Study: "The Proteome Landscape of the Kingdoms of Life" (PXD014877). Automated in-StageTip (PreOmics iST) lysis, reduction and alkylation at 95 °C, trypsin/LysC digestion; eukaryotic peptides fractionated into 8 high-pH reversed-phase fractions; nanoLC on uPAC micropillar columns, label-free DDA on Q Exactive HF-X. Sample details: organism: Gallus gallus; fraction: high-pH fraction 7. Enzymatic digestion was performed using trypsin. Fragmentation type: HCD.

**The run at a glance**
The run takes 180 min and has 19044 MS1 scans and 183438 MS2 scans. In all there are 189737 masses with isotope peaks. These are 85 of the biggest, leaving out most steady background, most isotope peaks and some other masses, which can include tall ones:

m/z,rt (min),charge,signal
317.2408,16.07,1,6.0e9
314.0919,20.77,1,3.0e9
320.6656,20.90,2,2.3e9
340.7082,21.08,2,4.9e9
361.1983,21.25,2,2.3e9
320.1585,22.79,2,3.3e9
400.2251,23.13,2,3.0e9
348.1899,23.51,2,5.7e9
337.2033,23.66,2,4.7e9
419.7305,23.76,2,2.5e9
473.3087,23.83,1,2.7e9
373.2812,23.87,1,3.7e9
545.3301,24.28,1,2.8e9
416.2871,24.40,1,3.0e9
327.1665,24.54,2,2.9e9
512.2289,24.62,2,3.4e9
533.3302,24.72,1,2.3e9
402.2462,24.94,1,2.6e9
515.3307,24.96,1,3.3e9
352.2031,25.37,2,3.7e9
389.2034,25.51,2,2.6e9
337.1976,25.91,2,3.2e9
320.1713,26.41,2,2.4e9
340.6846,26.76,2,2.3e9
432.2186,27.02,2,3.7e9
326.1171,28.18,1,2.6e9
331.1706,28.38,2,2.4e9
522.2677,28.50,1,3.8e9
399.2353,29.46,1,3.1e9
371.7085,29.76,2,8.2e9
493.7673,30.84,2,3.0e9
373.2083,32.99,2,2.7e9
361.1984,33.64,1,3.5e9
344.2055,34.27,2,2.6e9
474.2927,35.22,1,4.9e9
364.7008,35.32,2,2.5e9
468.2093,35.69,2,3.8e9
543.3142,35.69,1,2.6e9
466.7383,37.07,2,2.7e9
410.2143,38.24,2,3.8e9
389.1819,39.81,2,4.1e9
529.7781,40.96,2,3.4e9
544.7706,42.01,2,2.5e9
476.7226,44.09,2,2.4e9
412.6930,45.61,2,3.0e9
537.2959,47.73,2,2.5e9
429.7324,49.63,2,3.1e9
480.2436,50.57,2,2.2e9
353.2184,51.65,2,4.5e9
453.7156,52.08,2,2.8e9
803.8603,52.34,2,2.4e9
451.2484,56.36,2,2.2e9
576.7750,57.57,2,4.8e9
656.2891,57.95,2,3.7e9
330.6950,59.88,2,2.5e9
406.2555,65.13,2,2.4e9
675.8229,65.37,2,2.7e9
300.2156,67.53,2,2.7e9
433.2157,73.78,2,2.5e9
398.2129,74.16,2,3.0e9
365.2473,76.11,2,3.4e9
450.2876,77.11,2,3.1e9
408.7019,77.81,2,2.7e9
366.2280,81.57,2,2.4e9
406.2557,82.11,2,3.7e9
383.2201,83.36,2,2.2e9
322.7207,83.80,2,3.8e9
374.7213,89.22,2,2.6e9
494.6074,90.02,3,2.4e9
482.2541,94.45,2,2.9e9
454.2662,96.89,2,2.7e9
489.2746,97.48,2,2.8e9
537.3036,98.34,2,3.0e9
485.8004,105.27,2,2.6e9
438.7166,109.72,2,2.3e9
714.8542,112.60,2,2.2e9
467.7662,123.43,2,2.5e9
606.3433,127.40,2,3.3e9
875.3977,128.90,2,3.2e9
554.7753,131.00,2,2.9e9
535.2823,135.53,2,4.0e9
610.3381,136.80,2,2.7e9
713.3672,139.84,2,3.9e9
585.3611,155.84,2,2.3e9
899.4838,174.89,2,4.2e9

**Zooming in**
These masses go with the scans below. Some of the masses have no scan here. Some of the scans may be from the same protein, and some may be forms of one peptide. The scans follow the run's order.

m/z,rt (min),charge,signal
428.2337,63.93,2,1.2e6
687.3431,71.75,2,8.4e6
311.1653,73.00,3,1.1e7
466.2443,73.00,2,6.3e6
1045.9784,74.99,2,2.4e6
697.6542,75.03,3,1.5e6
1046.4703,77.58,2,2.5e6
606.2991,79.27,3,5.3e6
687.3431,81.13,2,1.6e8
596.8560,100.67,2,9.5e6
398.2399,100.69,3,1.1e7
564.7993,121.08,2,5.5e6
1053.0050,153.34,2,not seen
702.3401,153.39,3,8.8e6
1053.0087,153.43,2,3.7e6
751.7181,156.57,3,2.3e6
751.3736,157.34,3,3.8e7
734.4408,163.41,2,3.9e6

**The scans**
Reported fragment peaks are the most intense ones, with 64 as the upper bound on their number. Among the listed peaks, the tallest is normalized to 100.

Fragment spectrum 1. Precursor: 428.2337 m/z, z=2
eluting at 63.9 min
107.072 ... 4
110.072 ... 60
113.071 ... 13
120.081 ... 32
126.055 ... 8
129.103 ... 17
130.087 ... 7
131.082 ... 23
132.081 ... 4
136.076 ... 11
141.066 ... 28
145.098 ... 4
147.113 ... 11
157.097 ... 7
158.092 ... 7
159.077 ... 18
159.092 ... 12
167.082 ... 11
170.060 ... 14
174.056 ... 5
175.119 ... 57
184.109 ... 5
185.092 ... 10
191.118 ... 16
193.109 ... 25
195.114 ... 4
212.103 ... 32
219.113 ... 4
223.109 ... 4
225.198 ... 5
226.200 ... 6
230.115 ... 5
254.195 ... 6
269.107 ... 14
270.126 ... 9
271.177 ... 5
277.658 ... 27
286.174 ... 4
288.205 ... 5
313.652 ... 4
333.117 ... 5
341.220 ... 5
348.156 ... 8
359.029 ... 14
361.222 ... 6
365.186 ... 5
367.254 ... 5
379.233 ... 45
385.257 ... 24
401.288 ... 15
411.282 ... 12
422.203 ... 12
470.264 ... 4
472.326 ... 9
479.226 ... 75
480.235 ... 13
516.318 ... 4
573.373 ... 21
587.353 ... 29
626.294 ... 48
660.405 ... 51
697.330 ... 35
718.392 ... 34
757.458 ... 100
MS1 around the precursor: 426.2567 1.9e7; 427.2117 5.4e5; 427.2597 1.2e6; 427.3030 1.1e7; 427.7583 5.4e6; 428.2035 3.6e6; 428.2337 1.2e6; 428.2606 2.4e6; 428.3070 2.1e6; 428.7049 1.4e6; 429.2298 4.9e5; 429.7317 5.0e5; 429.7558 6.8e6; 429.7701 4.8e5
Peak identities: 110.072 -> immonium H | 158.092 -> y1-NH3 | 175.119 -> y1 | 269.107 -> b2 | 271.177 -> y2-NH3 | 288.205 -> y2 | 401.288 -> y3 | 516.318 -> y4 | 587.353 -> y5 | 718.392 -> y6
Top hit: HMADLLR
Probability: 0.90

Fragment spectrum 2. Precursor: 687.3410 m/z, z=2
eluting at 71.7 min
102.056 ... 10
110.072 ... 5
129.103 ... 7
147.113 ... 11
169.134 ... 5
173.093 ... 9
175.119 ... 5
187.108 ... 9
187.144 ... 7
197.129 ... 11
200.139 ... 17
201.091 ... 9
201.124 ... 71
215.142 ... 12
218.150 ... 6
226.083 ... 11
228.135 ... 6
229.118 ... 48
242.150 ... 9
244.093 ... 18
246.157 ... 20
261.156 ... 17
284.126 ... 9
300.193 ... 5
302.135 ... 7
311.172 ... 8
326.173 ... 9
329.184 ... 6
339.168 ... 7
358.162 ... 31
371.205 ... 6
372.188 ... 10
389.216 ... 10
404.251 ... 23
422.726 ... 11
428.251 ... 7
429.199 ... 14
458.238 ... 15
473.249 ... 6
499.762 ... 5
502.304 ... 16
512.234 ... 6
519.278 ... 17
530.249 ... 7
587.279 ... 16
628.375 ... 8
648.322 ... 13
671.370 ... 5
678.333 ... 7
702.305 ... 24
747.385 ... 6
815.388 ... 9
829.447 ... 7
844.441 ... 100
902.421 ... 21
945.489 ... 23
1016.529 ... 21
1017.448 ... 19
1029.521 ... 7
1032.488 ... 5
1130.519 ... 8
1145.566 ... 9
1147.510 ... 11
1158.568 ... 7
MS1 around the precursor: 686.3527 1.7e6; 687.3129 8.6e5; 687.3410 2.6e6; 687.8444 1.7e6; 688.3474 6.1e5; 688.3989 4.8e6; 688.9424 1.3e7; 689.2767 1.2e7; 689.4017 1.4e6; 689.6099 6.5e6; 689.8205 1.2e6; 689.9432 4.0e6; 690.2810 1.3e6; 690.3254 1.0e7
Peak identities: 102.056 -> immonium E | 129.103 -> y1-H2O | 147.113 -> y1 | 169.134 -> int. PV-CO | 173.093 -> int. AT | 187.108 -> int. SV | 197.129 -> int. PV | 200.139 -> y2-H2O | 201.124 -> a2 | 218.150 -> y2 | 229.118 -> b2 | 284.126 -> int. EAT-H2O | 300.193 -> y3-NH3 | 302.135 -> int. EAT | 326.173 -> int. PVE | 358.162 -> b3 | 404.251 -> y4 | 422.726 -> y8 2+ | 429.199 -> b4 | 473.249 -> y9 2+ | 499.762 -> y10-H2O 2+ | 512.234 -> b5-H2O | 519.278 -> y5 | 530.249 -> b5 | 648.322 -> y6 | 678.333 -> precursor-H2O 2+ | 747.385 -> y7 | 844.441 -> y8 | 945.489 -> y9 | 1016.529 -> y10 | 1145.566 -> y11
Top hit: DLEATPVEDSVAK
Probability: 0.99

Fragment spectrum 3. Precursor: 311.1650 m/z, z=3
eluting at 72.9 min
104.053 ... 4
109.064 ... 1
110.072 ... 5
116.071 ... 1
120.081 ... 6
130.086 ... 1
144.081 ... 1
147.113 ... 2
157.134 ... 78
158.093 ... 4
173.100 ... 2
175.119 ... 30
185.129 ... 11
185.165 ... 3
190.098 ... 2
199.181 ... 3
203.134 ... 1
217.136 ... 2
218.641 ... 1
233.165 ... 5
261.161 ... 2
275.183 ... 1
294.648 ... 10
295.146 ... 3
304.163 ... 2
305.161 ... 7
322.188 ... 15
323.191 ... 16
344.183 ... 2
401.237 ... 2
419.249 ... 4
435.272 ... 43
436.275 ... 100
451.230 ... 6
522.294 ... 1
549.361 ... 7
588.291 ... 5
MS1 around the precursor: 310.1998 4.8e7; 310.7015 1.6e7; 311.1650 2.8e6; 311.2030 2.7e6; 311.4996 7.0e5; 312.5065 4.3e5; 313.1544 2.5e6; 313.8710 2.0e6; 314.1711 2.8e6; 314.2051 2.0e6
Peak identities: 104.053 -> immonium M | 110.072 -> immonium H | 120.081 -> immonium F | 158.093 -> y1-NH3 | 175.119 -> y1 | 217.136 -> a2 | 294.648 -> y4 2+ | 304.163 -> y2 | 305.161 -> precursor-H2O 3+ | 344.183 -> y5 2+ | 451.230 -> y3 | 588.291 -> y4
Top hit: MLVHFER
Probability: 0.99

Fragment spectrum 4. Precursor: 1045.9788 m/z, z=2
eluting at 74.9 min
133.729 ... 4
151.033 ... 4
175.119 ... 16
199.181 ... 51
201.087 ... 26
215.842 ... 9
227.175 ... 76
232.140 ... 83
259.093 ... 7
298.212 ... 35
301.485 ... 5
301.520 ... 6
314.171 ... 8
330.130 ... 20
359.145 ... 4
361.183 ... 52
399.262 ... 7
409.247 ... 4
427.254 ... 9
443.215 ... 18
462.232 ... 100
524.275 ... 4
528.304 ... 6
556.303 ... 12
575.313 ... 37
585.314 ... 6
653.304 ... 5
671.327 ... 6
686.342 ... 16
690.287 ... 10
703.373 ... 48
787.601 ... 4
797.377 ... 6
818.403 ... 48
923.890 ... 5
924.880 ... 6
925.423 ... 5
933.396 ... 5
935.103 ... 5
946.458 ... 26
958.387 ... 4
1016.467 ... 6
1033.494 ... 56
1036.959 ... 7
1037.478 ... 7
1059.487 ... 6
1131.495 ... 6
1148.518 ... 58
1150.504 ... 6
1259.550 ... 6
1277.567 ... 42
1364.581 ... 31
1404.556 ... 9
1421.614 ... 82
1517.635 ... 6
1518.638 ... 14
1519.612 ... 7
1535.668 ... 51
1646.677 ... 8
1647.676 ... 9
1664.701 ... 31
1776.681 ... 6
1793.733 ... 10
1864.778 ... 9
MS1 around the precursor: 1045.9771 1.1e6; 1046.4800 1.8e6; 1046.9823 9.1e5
Peak identities: 175.119 -> y1 | 199.181 -> a2 | 201.087 -> int. AE | 227.175 -> b2 | 232.140 -> y2 | 259.093 -> int. EE | 298.212 -> b3 | 314.171 -> int. LAE | 330.130 -> int. AEE | 361.183 -> y3 | 399.262 -> a4 | 409.247 -> b4-H2O | 427.254 -> b4 | 443.215 -> int. LAEE | 462.232 -> y4 | 528.304 -> a5 | 556.303 -> b5 | 575.313 -> y5 | 686.342 -> y6-NH3 | 703.373 -> y6 | 818.403 -> y7 | 923.890 -> y17-H2O 2+ | 925.423 -> b9-H2O | 946.458 -> y8 | 1016.467 -> y9-NH3 | 1033.494 -> y9 | 1131.495 -> y10-NH3 | 1148.518 -> y10 | 1259.550 -> y11-H2O | 1277.567 -> y11 | 1364.581 -> y12 | 1421.614 -> y13 | 1517.635 -> y14-H2O | 1518.638 -> y14-NH3 | 1535.668 -> y14 | 1646.677 -> y15-H2O | 1647.676 -> y15-NH3 | 1664.701 -> y15 | 1793.733 -> y16 | 1864.778 -> y17
Top hit: LLAEENGSEDSQDQLTEGR
Probability: 0.99

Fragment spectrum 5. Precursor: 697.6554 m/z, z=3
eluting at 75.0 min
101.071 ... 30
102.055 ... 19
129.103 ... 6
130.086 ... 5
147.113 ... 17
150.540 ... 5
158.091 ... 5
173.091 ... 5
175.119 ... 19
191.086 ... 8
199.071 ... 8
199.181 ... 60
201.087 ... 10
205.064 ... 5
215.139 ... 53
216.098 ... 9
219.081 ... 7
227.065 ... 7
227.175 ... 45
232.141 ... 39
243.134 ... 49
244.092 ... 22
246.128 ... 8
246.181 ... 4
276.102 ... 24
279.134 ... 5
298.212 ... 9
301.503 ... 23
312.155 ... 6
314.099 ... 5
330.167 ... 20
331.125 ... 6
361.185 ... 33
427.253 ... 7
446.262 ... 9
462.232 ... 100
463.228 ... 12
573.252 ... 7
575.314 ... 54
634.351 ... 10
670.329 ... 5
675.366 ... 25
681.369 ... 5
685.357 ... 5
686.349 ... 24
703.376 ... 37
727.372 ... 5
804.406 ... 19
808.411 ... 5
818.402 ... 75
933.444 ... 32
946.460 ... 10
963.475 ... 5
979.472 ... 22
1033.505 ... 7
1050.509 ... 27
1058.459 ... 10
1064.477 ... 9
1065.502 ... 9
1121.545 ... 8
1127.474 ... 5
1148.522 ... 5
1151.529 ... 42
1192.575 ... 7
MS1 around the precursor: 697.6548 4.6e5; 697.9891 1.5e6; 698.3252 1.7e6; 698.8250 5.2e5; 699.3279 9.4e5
Same neutral mass as scan 4, in a different charge state and at about the same time. The peaks in common include that scan's y3, y4, y5, y6, y7, y8, y9 and y10.
Peak identities: 101.071 -> immonium Q | 102.055 -> immonium E | 158.091 -> y1-NH3 | 173.091 -> int. AE-CO | 175.119 -> y1 | 199.181 -> a2 | 201.087 -> int. AE | 215.139 -> int. LT | 216.098 -> int. SQ | 227.175 -> b2 | 232.141 -> y2 | 244.092 -> int. EN | 298.212 -> b3 | 331.125 -> int. DSQ | 361.185 -> y3 | 427.253 -> b4 | 462.232 -> y4 | 575.314 -> y5 | 685.357 -> y6-H2O | 686.349 -> y6-NH3 | 703.376 -> y6 | 727.372 -> b7 | 818.402 -> y7 | 946.460 -> y8 | 1033.505 -> y9 | 1058.459 -> b10 | 1127.474 -> b11-H2O | 1148.522 -> y10
Top hit: LLAEENGSEDSQDQLTEGR
Probability: 0.99

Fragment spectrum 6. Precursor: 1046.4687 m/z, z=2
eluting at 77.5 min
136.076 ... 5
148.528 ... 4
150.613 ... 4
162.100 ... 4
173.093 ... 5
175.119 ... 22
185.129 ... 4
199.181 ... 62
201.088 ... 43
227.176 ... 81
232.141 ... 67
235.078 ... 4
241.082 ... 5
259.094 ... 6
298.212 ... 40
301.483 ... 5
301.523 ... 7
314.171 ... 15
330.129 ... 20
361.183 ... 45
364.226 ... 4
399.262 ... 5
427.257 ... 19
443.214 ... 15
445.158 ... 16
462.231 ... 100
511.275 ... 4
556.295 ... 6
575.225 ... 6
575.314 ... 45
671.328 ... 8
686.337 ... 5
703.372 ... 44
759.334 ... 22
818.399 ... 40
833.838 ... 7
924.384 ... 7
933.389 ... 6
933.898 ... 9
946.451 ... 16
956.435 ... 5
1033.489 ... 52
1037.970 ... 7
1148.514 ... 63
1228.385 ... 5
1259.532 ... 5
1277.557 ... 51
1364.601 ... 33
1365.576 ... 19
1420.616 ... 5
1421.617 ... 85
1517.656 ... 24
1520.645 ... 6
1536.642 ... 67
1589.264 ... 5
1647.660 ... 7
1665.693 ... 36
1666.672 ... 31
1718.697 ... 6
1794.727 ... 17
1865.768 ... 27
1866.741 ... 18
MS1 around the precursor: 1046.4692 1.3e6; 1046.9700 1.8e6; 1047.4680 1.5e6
Compared with scan 5, the neutral mass is about 0.98 Da heavier. The peaks in common include that scan's y3, y4, y5, y6, y7, y8, y9 and y10.
Peak identities: 173.093 -> int. AE-CO | 175.119 -> y1 | 185.129 -> int. LA | 199.181 -> a2 | 201.088 -> int. AE | 227.176 -> b2 | 232.141 -> y2 | 241.082 -> int. EE-H2O | 259.094 -> int. EE | 298.212 -> b3 | 314.171 -> int. LAE | 330.129 -> int. AEE | 361.183 -> y3 | 399.262 -> a4 | 427.257 -> b4 | 443.214 -> int. LAEE | 445.158 -> int. AEEN[Deamidated] | 462.231 -> y4 | 556.295 -> b5 | 575.314 -> y5 | 671.328 -> b6 | 686.337 -> y6-NH3 | 703.372 -> y6 | 818.399 -> y7 | 924.384 -> y17-H2O 2+ | 933.389 -> y17 2+ | 933.898 -> y17 2+ isotope | 946.451 -> y8 | 1033.489 -> y9 | 1037.970 -> precursor-NH3 2+ | 1148.514 -> y10 | 1259.532 -> y11-H2O | 1277.557 -> y11 | 1364.601 -> y12 | 1421.617 -> y13 | 1536.642 -> y14 | 1647.660 -> y15-H2O | 1665.693 -> y15 | 1794.727 -> y16 | 1865.768 -> y17
Top hit: LLAEEN[Deamidated]GSEDSQDQLTEGR
Probability: 0.99

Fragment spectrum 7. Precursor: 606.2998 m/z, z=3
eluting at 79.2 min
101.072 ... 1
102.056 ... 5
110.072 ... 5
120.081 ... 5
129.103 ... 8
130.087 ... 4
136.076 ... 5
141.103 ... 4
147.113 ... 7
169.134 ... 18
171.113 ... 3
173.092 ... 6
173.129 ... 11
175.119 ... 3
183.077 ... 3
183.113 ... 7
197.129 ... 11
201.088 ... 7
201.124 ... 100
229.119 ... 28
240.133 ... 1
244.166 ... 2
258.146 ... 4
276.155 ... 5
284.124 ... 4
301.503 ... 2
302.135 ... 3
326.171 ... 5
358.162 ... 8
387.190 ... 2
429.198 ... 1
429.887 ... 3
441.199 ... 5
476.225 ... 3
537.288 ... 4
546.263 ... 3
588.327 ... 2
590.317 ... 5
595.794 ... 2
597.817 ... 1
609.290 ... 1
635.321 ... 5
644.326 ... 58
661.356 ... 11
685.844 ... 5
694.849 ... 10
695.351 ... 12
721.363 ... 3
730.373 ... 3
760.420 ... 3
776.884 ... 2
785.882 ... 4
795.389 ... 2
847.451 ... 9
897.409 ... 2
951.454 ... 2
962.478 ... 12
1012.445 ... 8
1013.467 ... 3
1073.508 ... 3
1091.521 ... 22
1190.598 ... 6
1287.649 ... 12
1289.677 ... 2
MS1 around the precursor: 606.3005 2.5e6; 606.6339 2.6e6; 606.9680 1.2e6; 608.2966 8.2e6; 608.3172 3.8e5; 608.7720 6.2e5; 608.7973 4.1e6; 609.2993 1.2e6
Relative to scan 2, this peptide measures about 443.21 Da heavier. The peaks in common include scan 2's b2, b3, b4 and y1. Shifted by that mass: that scan's y2 to 661.356 (y5 here), y4 to 847.451 (y7 here), y5 to 962.478 (y8 here), y6 to 1091.521 (y9 here), y7 to 1190.598 (y10 here).
Peak identities: 102.056 -> immonium E | 129.103 -> y1-H2O | 130.087 -> y1-NH3 | 147.113 -> y1 | 169.134 -> int. PV-CO | 171.113 -> int. VA | 173.092 -> int. AT | 183.077 -> int. EA-H2O | 197.129 -> int. PV | 201.088 -> int. EA | 201.124 -> a2 | 229.119 -> b2 | 258.146 -> y2-H2O | 276.155 -> y2 | 284.124 -> int. EAT-H2O | 302.135 -> int. EAT | 326.171 -> int. PVE | 358.162 -> b3 | 387.190 -> y3-H2O | 429.198 -> b4 | 441.199 -> int. PVED | 546.263 -> y9 2+ | 590.317 -> y4 | 595.794 -> y10 2+ | 609.290 -> b6-H2O | 635.321 -> y11-H2O 2+ | 644.326 -> y11 2+ | 661.356 -> y5 | 685.844 -> y12-H2O 2+ | 694.849 -> y12 2+ | 695.351 -> y12 2+ isotope | 721.363 -> y13-H2O 2+ | 730.373 -> y13 2+ | 760.420 -> y6 | 785.882 -> y14-H2O 2+ | 847.451 -> y7 | 962.478 -> y8 | 1073.508 -> y9-H2O | 1091.521 -> y9 | 1190.598 -> y10 | 1287.649 -> y11
Top hit: DLEATPVEDSVAK[Carbamidomethyl]EEK
Probability: 0.75
Close rivals: something unlisted, probability 0.25

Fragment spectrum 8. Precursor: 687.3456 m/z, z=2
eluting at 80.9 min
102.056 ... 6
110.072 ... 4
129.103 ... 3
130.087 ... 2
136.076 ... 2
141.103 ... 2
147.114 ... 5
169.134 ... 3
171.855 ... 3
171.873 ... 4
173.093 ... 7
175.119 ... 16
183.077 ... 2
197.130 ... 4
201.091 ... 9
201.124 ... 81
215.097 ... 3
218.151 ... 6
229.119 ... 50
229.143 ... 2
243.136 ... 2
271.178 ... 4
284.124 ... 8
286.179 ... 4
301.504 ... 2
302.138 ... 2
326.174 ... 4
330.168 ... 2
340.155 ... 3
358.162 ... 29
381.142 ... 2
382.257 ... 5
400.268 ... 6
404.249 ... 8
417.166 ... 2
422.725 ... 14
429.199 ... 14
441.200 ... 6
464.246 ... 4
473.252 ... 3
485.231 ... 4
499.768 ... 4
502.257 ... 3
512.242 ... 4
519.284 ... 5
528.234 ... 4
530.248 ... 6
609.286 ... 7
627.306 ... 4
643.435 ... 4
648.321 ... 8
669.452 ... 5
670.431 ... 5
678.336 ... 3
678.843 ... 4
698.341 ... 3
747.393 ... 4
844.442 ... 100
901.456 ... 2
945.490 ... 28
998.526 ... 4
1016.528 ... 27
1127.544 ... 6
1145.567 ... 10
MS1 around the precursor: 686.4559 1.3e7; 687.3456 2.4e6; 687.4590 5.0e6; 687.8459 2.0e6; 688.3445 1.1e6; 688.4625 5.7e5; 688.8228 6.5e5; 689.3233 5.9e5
Same precursor as scan 2, but 9 min later. The peaks in common include that scan's y6, y7, y8, y8 2+, y9, y9 2+, y10 and y11.
Peak identities: 102.056 -> immonium E | 129.103 -> y1-H2O | 130.087 -> y1-NH3 | 147.114 -> y1 | 169.134 -> int. PV-CO | 173.093 -> int. AT | 197.130 -> int. PV | 201.124 -> a2 | 218.151 -> y2 | 229.119 -> b2 | 243.136 -> int. LE | 284.124 -> int. EAT-H2O | 302.138 -> int. EAT | 326.174 -> int. PVE | 330.168 -> a3 | 340.155 -> b3-H2O | 358.162 -> b3 | 404.249 -> y4 | 422.725 -> y8 2+ | 429.199 -> b4 | 441.200 -> int. PVED | 464.246 -> y9-H2O 2+ | 473.252 -> y9 2+ | 499.768 -> y10-H2O 2+ | 502.257 -> y5-NH3 | 512.242 -> b5-H2O | 519.284 -> y5 | 528.234 -> int. PVEDS | 530.248 -> b5 | 609.286 -> b6-H2O | 627.306 -> b6 | 648.321 -> y6 | 678.336 -> precursor-H2O 2+ | 678.843 -> precursor-H2O 2+ isotope | 747.393 -> y7 | 844.442 -> y8 | 945.490 -> y9 | 998.526 -> y10-H2O | 1016.528 -> y10 | 1145.567 -> y11
Top hit: DLEATPVEDSVAK
Probability: 0.99

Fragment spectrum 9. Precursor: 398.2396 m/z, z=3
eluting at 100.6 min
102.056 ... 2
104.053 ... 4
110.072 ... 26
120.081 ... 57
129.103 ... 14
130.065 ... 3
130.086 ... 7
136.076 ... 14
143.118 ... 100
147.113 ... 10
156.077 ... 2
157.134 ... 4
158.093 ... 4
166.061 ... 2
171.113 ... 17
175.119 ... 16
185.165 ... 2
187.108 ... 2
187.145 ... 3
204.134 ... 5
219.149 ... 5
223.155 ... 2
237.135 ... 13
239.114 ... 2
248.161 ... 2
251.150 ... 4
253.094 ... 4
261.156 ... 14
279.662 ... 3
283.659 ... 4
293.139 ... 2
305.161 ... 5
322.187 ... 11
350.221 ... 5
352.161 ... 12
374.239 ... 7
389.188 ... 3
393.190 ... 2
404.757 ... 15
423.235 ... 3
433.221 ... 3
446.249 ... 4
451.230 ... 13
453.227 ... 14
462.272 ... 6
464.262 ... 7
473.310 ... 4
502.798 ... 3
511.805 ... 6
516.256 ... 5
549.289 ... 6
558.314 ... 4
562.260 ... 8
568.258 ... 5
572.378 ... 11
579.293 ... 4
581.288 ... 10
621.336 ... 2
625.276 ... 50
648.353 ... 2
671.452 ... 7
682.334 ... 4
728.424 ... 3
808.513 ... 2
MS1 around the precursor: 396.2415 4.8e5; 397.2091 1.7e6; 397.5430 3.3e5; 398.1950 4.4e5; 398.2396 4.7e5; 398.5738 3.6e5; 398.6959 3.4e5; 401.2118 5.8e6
Peak identities: 110.072 -> immonium H | 129.103 -> y1-H2O | 130.086 -> y1-NH3 | 143.118 -> a2 | 147.113 -> y1 | 171.113 -> b2 | 187.108 -> y2-NH3 | 204.134 -> y2 | 237.135 -> int. HV | 253.094 -> int. DH | 261.156 -> y3 | 352.161 -> int. VDH | 374.239 -> y4 | 404.757 -> y8 2+ | 451.230 -> int. VDHV | 462.272 -> y9 2+ | 473.310 -> y5 | 502.798 -> y10-H2O 2+ | 511.805 -> y10 2+ | 572.378 -> y6 | 621.336 -> b6 | 671.452 -> y7 | 808.513 -> y8
Top hit: GIVDHVVVIGGK
Probability: 0.99

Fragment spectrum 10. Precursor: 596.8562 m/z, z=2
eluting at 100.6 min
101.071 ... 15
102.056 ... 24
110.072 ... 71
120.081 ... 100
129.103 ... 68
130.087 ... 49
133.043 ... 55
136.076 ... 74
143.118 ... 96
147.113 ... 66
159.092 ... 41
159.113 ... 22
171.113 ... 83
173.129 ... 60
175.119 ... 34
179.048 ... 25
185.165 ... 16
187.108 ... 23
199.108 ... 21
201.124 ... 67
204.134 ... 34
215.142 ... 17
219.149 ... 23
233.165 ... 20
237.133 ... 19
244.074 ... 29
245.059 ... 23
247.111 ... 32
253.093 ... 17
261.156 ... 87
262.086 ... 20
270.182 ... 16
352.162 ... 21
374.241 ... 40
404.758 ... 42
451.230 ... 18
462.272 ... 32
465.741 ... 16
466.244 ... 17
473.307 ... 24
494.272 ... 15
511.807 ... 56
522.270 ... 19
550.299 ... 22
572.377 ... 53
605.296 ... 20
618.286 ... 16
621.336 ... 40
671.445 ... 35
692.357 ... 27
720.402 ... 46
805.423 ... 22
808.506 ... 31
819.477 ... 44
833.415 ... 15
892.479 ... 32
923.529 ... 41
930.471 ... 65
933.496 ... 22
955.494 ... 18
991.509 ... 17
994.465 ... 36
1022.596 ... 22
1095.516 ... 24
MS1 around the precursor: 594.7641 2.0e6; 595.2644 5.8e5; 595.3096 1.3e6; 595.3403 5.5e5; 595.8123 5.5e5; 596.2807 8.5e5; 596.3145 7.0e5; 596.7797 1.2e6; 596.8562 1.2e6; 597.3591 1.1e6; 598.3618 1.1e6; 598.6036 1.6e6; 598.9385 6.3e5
Same neutral mass as scan 9, in a different charge state and at about the same time. Shared peaks include scan 9's y4, y5, y6, y7, y8, y8 2+, y9 2+ and y10 2+.
Peak identities: 110.072 -> immonium H | 129.103 -> y1-H2O | 130.087 -> y1-NH3 | 143.118 -> a2 | 147.113 -> y1 | 171.113 -> b2 | 187.108 -> y2-NH3 | 204.134 -> y2 | 237.133 -> int. HV | 253.093 -> int. DH | 261.156 -> y3 | 270.182 -> b3 | 352.162 -> int. VDH | 374.241 -> y4 | 404.758 -> y8 2+ | 451.230 -> int. VDHV | 462.272 -> y9 2+ | 473.307 -> y5 | 494.272 -> a5 | 511.807 -> y10 2+ | 522.270 -> b5 | 572.377 -> y6 | 621.336 -> b6 | 671.445 -> y7 | 720.402 -> b7 | 808.506 -> y8 | 819.477 -> b8 | 923.529 -> y9 | 1022.596 -> y10
Top hit: GIVDHVVVIGGK
Probability: 0.99

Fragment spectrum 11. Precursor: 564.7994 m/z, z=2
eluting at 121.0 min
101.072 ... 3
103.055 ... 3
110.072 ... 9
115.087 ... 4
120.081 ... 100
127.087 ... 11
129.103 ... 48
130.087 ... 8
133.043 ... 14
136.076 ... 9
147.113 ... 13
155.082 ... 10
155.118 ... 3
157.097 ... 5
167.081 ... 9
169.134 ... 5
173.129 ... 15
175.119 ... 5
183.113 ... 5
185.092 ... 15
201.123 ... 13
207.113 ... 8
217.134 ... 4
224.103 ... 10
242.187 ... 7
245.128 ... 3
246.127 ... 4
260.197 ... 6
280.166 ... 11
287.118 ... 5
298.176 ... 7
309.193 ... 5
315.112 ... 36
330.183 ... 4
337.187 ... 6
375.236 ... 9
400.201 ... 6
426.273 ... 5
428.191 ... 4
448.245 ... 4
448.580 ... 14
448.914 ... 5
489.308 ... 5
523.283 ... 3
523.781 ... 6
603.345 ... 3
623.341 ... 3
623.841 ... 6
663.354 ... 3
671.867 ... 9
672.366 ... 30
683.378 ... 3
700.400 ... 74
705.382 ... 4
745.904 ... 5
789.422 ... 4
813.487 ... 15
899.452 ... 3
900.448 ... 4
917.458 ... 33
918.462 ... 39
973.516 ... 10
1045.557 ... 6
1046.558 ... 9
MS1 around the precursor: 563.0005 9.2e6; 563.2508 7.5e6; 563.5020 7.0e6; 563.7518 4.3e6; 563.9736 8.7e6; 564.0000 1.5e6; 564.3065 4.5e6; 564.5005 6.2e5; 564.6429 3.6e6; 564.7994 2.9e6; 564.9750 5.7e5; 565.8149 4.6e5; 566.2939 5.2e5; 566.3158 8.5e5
Peak identities: 127.087 -> a2 | 133.043 -> immonium C(cam) | 155.082 -> b2 | 175.119 -> y1 | 245.128 -> y2-NH3 | 287.118 -> a3 | 315.112 -> b3 | 375.236 -> y3 | 603.345 -> y5 | 683.378 -> y6-NH3 | 700.400 -> y6 | 813.487 -> y7 | 973.516 -> y8
Top hit: GPC[Carbamidomethyl]LPLDLSR isolated at M+1
Probability: 0.98

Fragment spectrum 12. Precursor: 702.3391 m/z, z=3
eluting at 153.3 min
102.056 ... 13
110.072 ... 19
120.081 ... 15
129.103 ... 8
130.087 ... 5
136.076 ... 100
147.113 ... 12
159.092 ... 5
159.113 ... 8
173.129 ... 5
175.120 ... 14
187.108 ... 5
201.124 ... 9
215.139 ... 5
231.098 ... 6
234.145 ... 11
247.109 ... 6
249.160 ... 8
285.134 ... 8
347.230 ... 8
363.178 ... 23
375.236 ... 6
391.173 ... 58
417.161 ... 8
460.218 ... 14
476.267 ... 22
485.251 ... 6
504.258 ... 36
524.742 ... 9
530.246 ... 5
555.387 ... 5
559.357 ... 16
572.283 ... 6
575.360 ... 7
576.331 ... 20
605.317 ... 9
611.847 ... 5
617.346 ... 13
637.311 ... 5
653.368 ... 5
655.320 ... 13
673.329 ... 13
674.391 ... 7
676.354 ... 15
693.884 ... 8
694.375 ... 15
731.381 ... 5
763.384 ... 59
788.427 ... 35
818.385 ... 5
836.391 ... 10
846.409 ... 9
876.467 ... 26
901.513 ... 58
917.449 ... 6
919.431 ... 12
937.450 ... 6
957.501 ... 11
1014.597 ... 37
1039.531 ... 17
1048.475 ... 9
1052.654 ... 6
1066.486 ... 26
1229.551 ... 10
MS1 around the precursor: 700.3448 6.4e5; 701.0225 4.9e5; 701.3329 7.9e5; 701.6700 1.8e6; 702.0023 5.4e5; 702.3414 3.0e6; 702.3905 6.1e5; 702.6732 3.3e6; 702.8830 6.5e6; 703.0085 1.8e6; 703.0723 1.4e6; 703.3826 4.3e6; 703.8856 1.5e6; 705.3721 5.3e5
Peak identities: 102.056 -> immonium E | 110.072 -> immonium H | 120.081 -> immonium F | 129.103 -> y1-H2O | 130.087 -> y1-NH3 | 136.076 -> immonium Y | 147.113 -> y1 | 173.129 -> int. SL-CO | 201.124 -> int. SL | 231.098 -> int. TE | 234.145 -> y2 | 285.134 -> b2 | 347.230 -> y3 | 417.161 -> int. SAEE | 460.218 -> b8-H2O 2+ | 476.267 -> y4 | 485.251 -> b4 | 524.742 -> b9-H2O 2+ | 572.283 -> b5 | 605.317 -> y5 | 655.320 -> b6-H2O | 673.329 -> b6 | 676.354 -> y6 | 763.384 -> y7 | 818.385 -> b7-H2O | 836.391 -> b7 | 876.467 -> y8 | 919.431 -> b8-H2O | 937.450 -> b8 | 1039.531 -> y9 | 1048.475 -> b9-H2O | 1066.486 -> b9 | 1229.551 -> b10
Top hit: HFSLSTYTEYISAEELSK
Probability: 0.99

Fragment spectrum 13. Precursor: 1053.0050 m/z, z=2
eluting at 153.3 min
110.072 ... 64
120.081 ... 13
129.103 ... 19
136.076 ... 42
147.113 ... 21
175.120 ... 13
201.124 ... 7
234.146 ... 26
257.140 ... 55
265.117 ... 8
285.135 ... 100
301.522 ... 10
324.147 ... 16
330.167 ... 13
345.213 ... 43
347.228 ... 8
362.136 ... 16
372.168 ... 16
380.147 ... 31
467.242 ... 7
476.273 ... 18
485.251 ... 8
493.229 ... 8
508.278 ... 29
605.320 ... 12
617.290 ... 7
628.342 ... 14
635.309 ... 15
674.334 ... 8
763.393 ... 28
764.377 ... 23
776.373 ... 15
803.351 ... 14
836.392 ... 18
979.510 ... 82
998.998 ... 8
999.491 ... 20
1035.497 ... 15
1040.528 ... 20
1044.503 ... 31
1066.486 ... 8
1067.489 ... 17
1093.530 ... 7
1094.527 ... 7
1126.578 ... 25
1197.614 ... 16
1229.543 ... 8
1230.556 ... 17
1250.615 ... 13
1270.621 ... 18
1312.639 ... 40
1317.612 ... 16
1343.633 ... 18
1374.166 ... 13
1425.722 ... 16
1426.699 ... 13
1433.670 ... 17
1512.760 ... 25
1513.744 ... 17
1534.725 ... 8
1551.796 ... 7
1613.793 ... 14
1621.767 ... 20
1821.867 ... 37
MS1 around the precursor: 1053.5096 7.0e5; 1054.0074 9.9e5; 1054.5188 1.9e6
Same neutral mass as scan 12, in a different charge state and at about the same time. The peaks in common include that scan's b9, b10, y1, y2, y3, y4, y5 and y7.
Peak identities: 110.072 -> immonium H | 120.081 -> immonium F | 129.103 -> y1-H2O | 136.076 -> immonium Y | 147.113 -> y1 | 234.146 -> y2 | 257.140 -> a2 | 285.135 -> b2 | 330.167 -> int. ELS | 347.228 -> y3 | 372.168 -> b3 | 467.242 -> b4-H2O | 476.273 -> y4 | 485.251 -> b4 | 493.229 -> int. EYIS | 605.320 -> y5 | 635.309 -> y11 2+ | 763.393 -> y7 | 836.392 -> b7 | 1044.503 -> precursor-NH3 2+ | 1066.486 -> b9 | 1229.543 -> b10
Top hit: HFSLSTYTEYISAEELSK
Probability: 0.99

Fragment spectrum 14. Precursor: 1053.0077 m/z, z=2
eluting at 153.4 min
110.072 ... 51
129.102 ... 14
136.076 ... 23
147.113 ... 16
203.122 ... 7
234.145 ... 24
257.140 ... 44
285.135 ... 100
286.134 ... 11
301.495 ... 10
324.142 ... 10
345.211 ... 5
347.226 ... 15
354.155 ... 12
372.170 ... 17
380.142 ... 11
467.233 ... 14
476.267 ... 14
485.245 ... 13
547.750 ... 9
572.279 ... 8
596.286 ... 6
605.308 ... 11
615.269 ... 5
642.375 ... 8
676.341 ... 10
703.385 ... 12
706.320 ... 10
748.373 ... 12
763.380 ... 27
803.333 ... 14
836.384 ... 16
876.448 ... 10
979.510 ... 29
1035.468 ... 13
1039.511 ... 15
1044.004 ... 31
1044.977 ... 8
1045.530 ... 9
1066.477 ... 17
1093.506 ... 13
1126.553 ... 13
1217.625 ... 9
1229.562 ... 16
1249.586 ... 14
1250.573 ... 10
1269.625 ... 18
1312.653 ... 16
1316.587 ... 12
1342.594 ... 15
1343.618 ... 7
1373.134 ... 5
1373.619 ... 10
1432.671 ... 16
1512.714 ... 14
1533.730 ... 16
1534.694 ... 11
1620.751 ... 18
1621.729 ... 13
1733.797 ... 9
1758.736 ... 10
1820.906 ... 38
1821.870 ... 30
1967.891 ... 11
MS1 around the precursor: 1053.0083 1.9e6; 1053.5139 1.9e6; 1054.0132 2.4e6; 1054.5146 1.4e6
The same neutral mass as scan 12, at another charge and at about the same time. The peaks in common include scan 12's y2, y3, y4, y5, y6, y7, y8 and y9.
Peak identities: 110.072 -> immonium H | 129.102 -> y1-H2O | 136.076 -> immonium Y | 147.113 -> y1 | 234.145 -> y2 | 257.140 -> a2 | 285.135 -> b2 | 347.226 -> y3 | 354.155 -> b3-H2O | 372.170 -> b3 | 467.233 -> b4-H2O | 476.267 -> y4 | 485.245 -> b4 | 572.279 -> b5 | 605.308 -> y5 | 615.269 -> b10 2+ | 676.341 -> y6 | 706.320 -> b12-H2O 2+ | 763.380 -> y7 | 836.384 -> b7 | 876.448 -> y8 | 1039.511 -> y9 | 1044.004 -> precursor-H2O 2+ | 1066.477 -> b9 | 1229.562 -> b10 | 1269.625 -> y11 | 1432.671 -> y12 | 1533.730 -> y13 | 1620.751 -> y14 | 1820.906 -> y16
Top hit: HFSLSTYTEYISAEELSK
Probability: 0.99

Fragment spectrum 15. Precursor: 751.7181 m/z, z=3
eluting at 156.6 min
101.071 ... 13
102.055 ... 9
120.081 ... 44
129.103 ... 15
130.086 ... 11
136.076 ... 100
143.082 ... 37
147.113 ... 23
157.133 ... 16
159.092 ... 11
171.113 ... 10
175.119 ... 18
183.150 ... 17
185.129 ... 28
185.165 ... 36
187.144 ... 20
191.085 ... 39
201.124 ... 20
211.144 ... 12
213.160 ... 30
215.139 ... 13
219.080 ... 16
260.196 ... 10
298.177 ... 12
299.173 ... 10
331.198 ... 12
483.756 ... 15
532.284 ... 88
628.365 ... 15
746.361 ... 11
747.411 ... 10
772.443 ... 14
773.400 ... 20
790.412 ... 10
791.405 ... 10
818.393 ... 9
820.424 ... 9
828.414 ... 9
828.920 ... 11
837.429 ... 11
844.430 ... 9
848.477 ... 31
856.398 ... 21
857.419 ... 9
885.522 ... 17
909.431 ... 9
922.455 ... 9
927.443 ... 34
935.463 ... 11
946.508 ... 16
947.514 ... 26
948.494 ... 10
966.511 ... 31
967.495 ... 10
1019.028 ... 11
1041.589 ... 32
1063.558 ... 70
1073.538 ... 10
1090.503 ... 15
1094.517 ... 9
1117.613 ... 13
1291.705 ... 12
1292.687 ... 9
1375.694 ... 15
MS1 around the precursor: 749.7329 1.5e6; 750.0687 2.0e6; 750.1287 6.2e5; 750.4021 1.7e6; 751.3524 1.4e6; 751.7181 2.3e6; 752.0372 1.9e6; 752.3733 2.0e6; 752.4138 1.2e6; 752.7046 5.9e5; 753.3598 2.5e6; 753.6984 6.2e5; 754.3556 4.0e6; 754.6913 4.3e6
Peak identities: 101.071 -> immonium Q | 102.055 -> immonium E | 120.081 -> immonium F | 129.103 -> y1-H2O | 130.086 -> y1-NH3 | 136.076 -> immonium Y | 147.113 -> y1 | 483.756 -> y8 2+ | 532.284 -> y9 2+ | 828.414 -> a9 | 856.398 -> b9 | 909.431 -> b10-H2O | 927.443 -> b10 | 966.511 -> y8 | 1063.558 -> y9 | 1090.503 -> b11
Top hit: APAALSSEEAYVPPQLFYNGK isolated at M+1
Probability: 0.85
Close rivals: something unlisted, probability 0.15

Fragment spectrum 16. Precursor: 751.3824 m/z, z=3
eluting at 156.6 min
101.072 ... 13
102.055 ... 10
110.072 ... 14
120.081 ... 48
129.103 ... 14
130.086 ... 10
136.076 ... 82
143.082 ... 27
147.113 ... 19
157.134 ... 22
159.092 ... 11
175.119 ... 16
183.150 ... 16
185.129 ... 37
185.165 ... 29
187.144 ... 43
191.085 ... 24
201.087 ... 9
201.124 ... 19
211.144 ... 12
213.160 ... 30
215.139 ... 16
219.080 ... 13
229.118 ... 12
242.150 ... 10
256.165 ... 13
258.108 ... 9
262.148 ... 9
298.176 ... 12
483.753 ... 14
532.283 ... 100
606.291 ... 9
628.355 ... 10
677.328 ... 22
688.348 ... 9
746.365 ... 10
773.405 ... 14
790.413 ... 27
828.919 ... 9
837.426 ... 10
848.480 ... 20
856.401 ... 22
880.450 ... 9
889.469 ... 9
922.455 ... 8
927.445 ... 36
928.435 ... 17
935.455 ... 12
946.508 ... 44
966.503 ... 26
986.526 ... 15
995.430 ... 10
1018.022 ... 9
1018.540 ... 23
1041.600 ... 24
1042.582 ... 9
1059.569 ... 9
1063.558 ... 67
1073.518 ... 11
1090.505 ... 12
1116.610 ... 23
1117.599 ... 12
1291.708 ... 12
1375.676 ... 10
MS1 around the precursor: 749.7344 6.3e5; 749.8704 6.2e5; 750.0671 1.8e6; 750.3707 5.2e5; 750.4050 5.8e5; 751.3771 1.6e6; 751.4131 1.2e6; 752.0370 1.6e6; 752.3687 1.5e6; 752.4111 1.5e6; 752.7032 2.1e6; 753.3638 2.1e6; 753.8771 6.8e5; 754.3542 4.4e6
Peak identities: 101.072 -> immonium Q | 102.055 -> immonium E | 120.081 -> immonium F | 129.103 -> y1-H2O | 130.086 -> y1-NH3 | 136.076 -> immonium Y | 147.113 -> y1 | 256.165 -> int. AAL | 483.753 -> y8 2+ | 532.283 -> y9 2+ | 856.401 -> b9 | 927.445 -> b10 | 966.503 -> y8 | 1063.558 -> y9 | 1090.505 -> b11
Top hit: APAALSSEEAYVPPQLFYNGK
Probability: 0.85
Close rivals: something unlisted, probability 0.15

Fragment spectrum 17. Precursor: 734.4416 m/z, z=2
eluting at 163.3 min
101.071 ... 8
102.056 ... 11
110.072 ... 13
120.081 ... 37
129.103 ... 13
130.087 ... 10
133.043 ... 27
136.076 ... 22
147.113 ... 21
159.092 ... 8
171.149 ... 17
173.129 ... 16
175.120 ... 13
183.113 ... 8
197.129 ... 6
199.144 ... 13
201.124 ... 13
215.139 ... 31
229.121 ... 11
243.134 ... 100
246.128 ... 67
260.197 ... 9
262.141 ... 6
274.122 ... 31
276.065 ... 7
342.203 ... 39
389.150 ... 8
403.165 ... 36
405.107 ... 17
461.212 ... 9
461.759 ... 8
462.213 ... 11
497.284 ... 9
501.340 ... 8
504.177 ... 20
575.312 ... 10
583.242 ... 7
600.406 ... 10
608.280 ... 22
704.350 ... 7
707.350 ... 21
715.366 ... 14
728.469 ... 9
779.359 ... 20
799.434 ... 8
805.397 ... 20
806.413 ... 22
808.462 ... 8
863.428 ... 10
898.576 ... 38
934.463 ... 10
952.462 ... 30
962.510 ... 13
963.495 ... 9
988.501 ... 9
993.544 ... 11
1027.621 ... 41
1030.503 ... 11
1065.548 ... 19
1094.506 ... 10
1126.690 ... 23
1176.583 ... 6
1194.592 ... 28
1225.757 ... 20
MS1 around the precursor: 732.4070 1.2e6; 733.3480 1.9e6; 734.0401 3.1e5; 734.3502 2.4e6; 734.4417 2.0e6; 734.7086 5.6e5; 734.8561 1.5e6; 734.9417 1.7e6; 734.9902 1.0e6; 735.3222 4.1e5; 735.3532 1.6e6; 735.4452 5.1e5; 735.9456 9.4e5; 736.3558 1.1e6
Peak identities: 101.071 -> immonium Q | 102.056 -> immonium E | 129.103 -> y1-H2O | 130.087 -> y1-NH3 | 147.113 -> y1 | 215.139 -> a2 | 243.134 -> b2 | 260.197 -> y2 | 342.203 -> b3 | 501.340 -> y4 | 600.406 -> y5 | 728.469 -> y6 | 898.576 -> y8 | 1027.621 -> y9 | 1126.690 -> y10 | 1225.757 -> y11
Top hit: IEVVEGLQVQILK
Probability: 0.99
Further peaks fit a co-eluting peptide: C[Carbamidomethyl]LELFTELAEDK [z=2] - 262.141 -> y2 | 274.122 -> b2 | 403.165 -> b3 | 704.350 -> y6 | 805.397 -> y7 | 952.462 -> y8 | 1065.548 -> y9 | 1194.592 -> y10

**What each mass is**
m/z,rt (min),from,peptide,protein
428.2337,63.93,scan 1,HMADLLR,RNF123
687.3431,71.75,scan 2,DLEATPVEDSVAK,CHCHD4
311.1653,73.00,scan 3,MLVHFER,PHF20L1
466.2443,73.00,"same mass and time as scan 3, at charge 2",MLVHFER,PHF20L1
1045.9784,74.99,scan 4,LLAEENGSEDSQDQLTEGR,RNF123
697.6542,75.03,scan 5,LLAEENGSEDSQDQLTEGR,RNF123
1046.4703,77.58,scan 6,LLAEEN[Deamidated]GSEDSQDQLTEGR,RNF123
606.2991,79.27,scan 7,DLEATPVEDSVAK[Carbamidomethyl]EEK (uncertain),"CHCHD4, if the peptide is right"
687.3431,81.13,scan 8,DLEATPVEDSVAK,CHCHD4
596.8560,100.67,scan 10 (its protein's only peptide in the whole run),GIVDHVVVIGGK,TMEM177 (rests on one peptide)
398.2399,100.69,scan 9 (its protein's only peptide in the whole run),GIVDHVVVIGGK,TMEM177 (rests on one peptide)
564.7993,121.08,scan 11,GPC[Carbamidomethyl]LPLDLSR isolated at M+1,PHF20L1
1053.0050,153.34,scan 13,HFSLSTYTEYISAEELSK,RNF123
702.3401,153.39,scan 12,HFSLSTYTEYISAEELSK,RNF123
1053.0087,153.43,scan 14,HFSLSTYTEYISAEELSK,RNF123
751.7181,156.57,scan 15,APAALSSEEAYVPPQLFYNGK isolated at M+1,RNF123
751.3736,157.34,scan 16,APAALSSEEAYVPPQLFYNGK,RNF123
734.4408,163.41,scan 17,IEVVEGLQVQILK,RNF123

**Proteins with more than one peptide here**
- Scans 1, 4, 5, 6, 12, 13, 14, 15, 16 and 17: 5 peptides of RING-type E3 ubiquitin transferase (RNF123, A0A8V1A7T1). These scans cover residues 71-89, 498-510, 577-597, 1015-1021 and 1210-1227 of its 1320 residues.
- Scans 3 and 11: 2 peptides of PHD finger protein 20-like protein 1 (PHF20L1, Q5F3G6). These scans cover residues 43-49 and 462-471 of its 762 residues.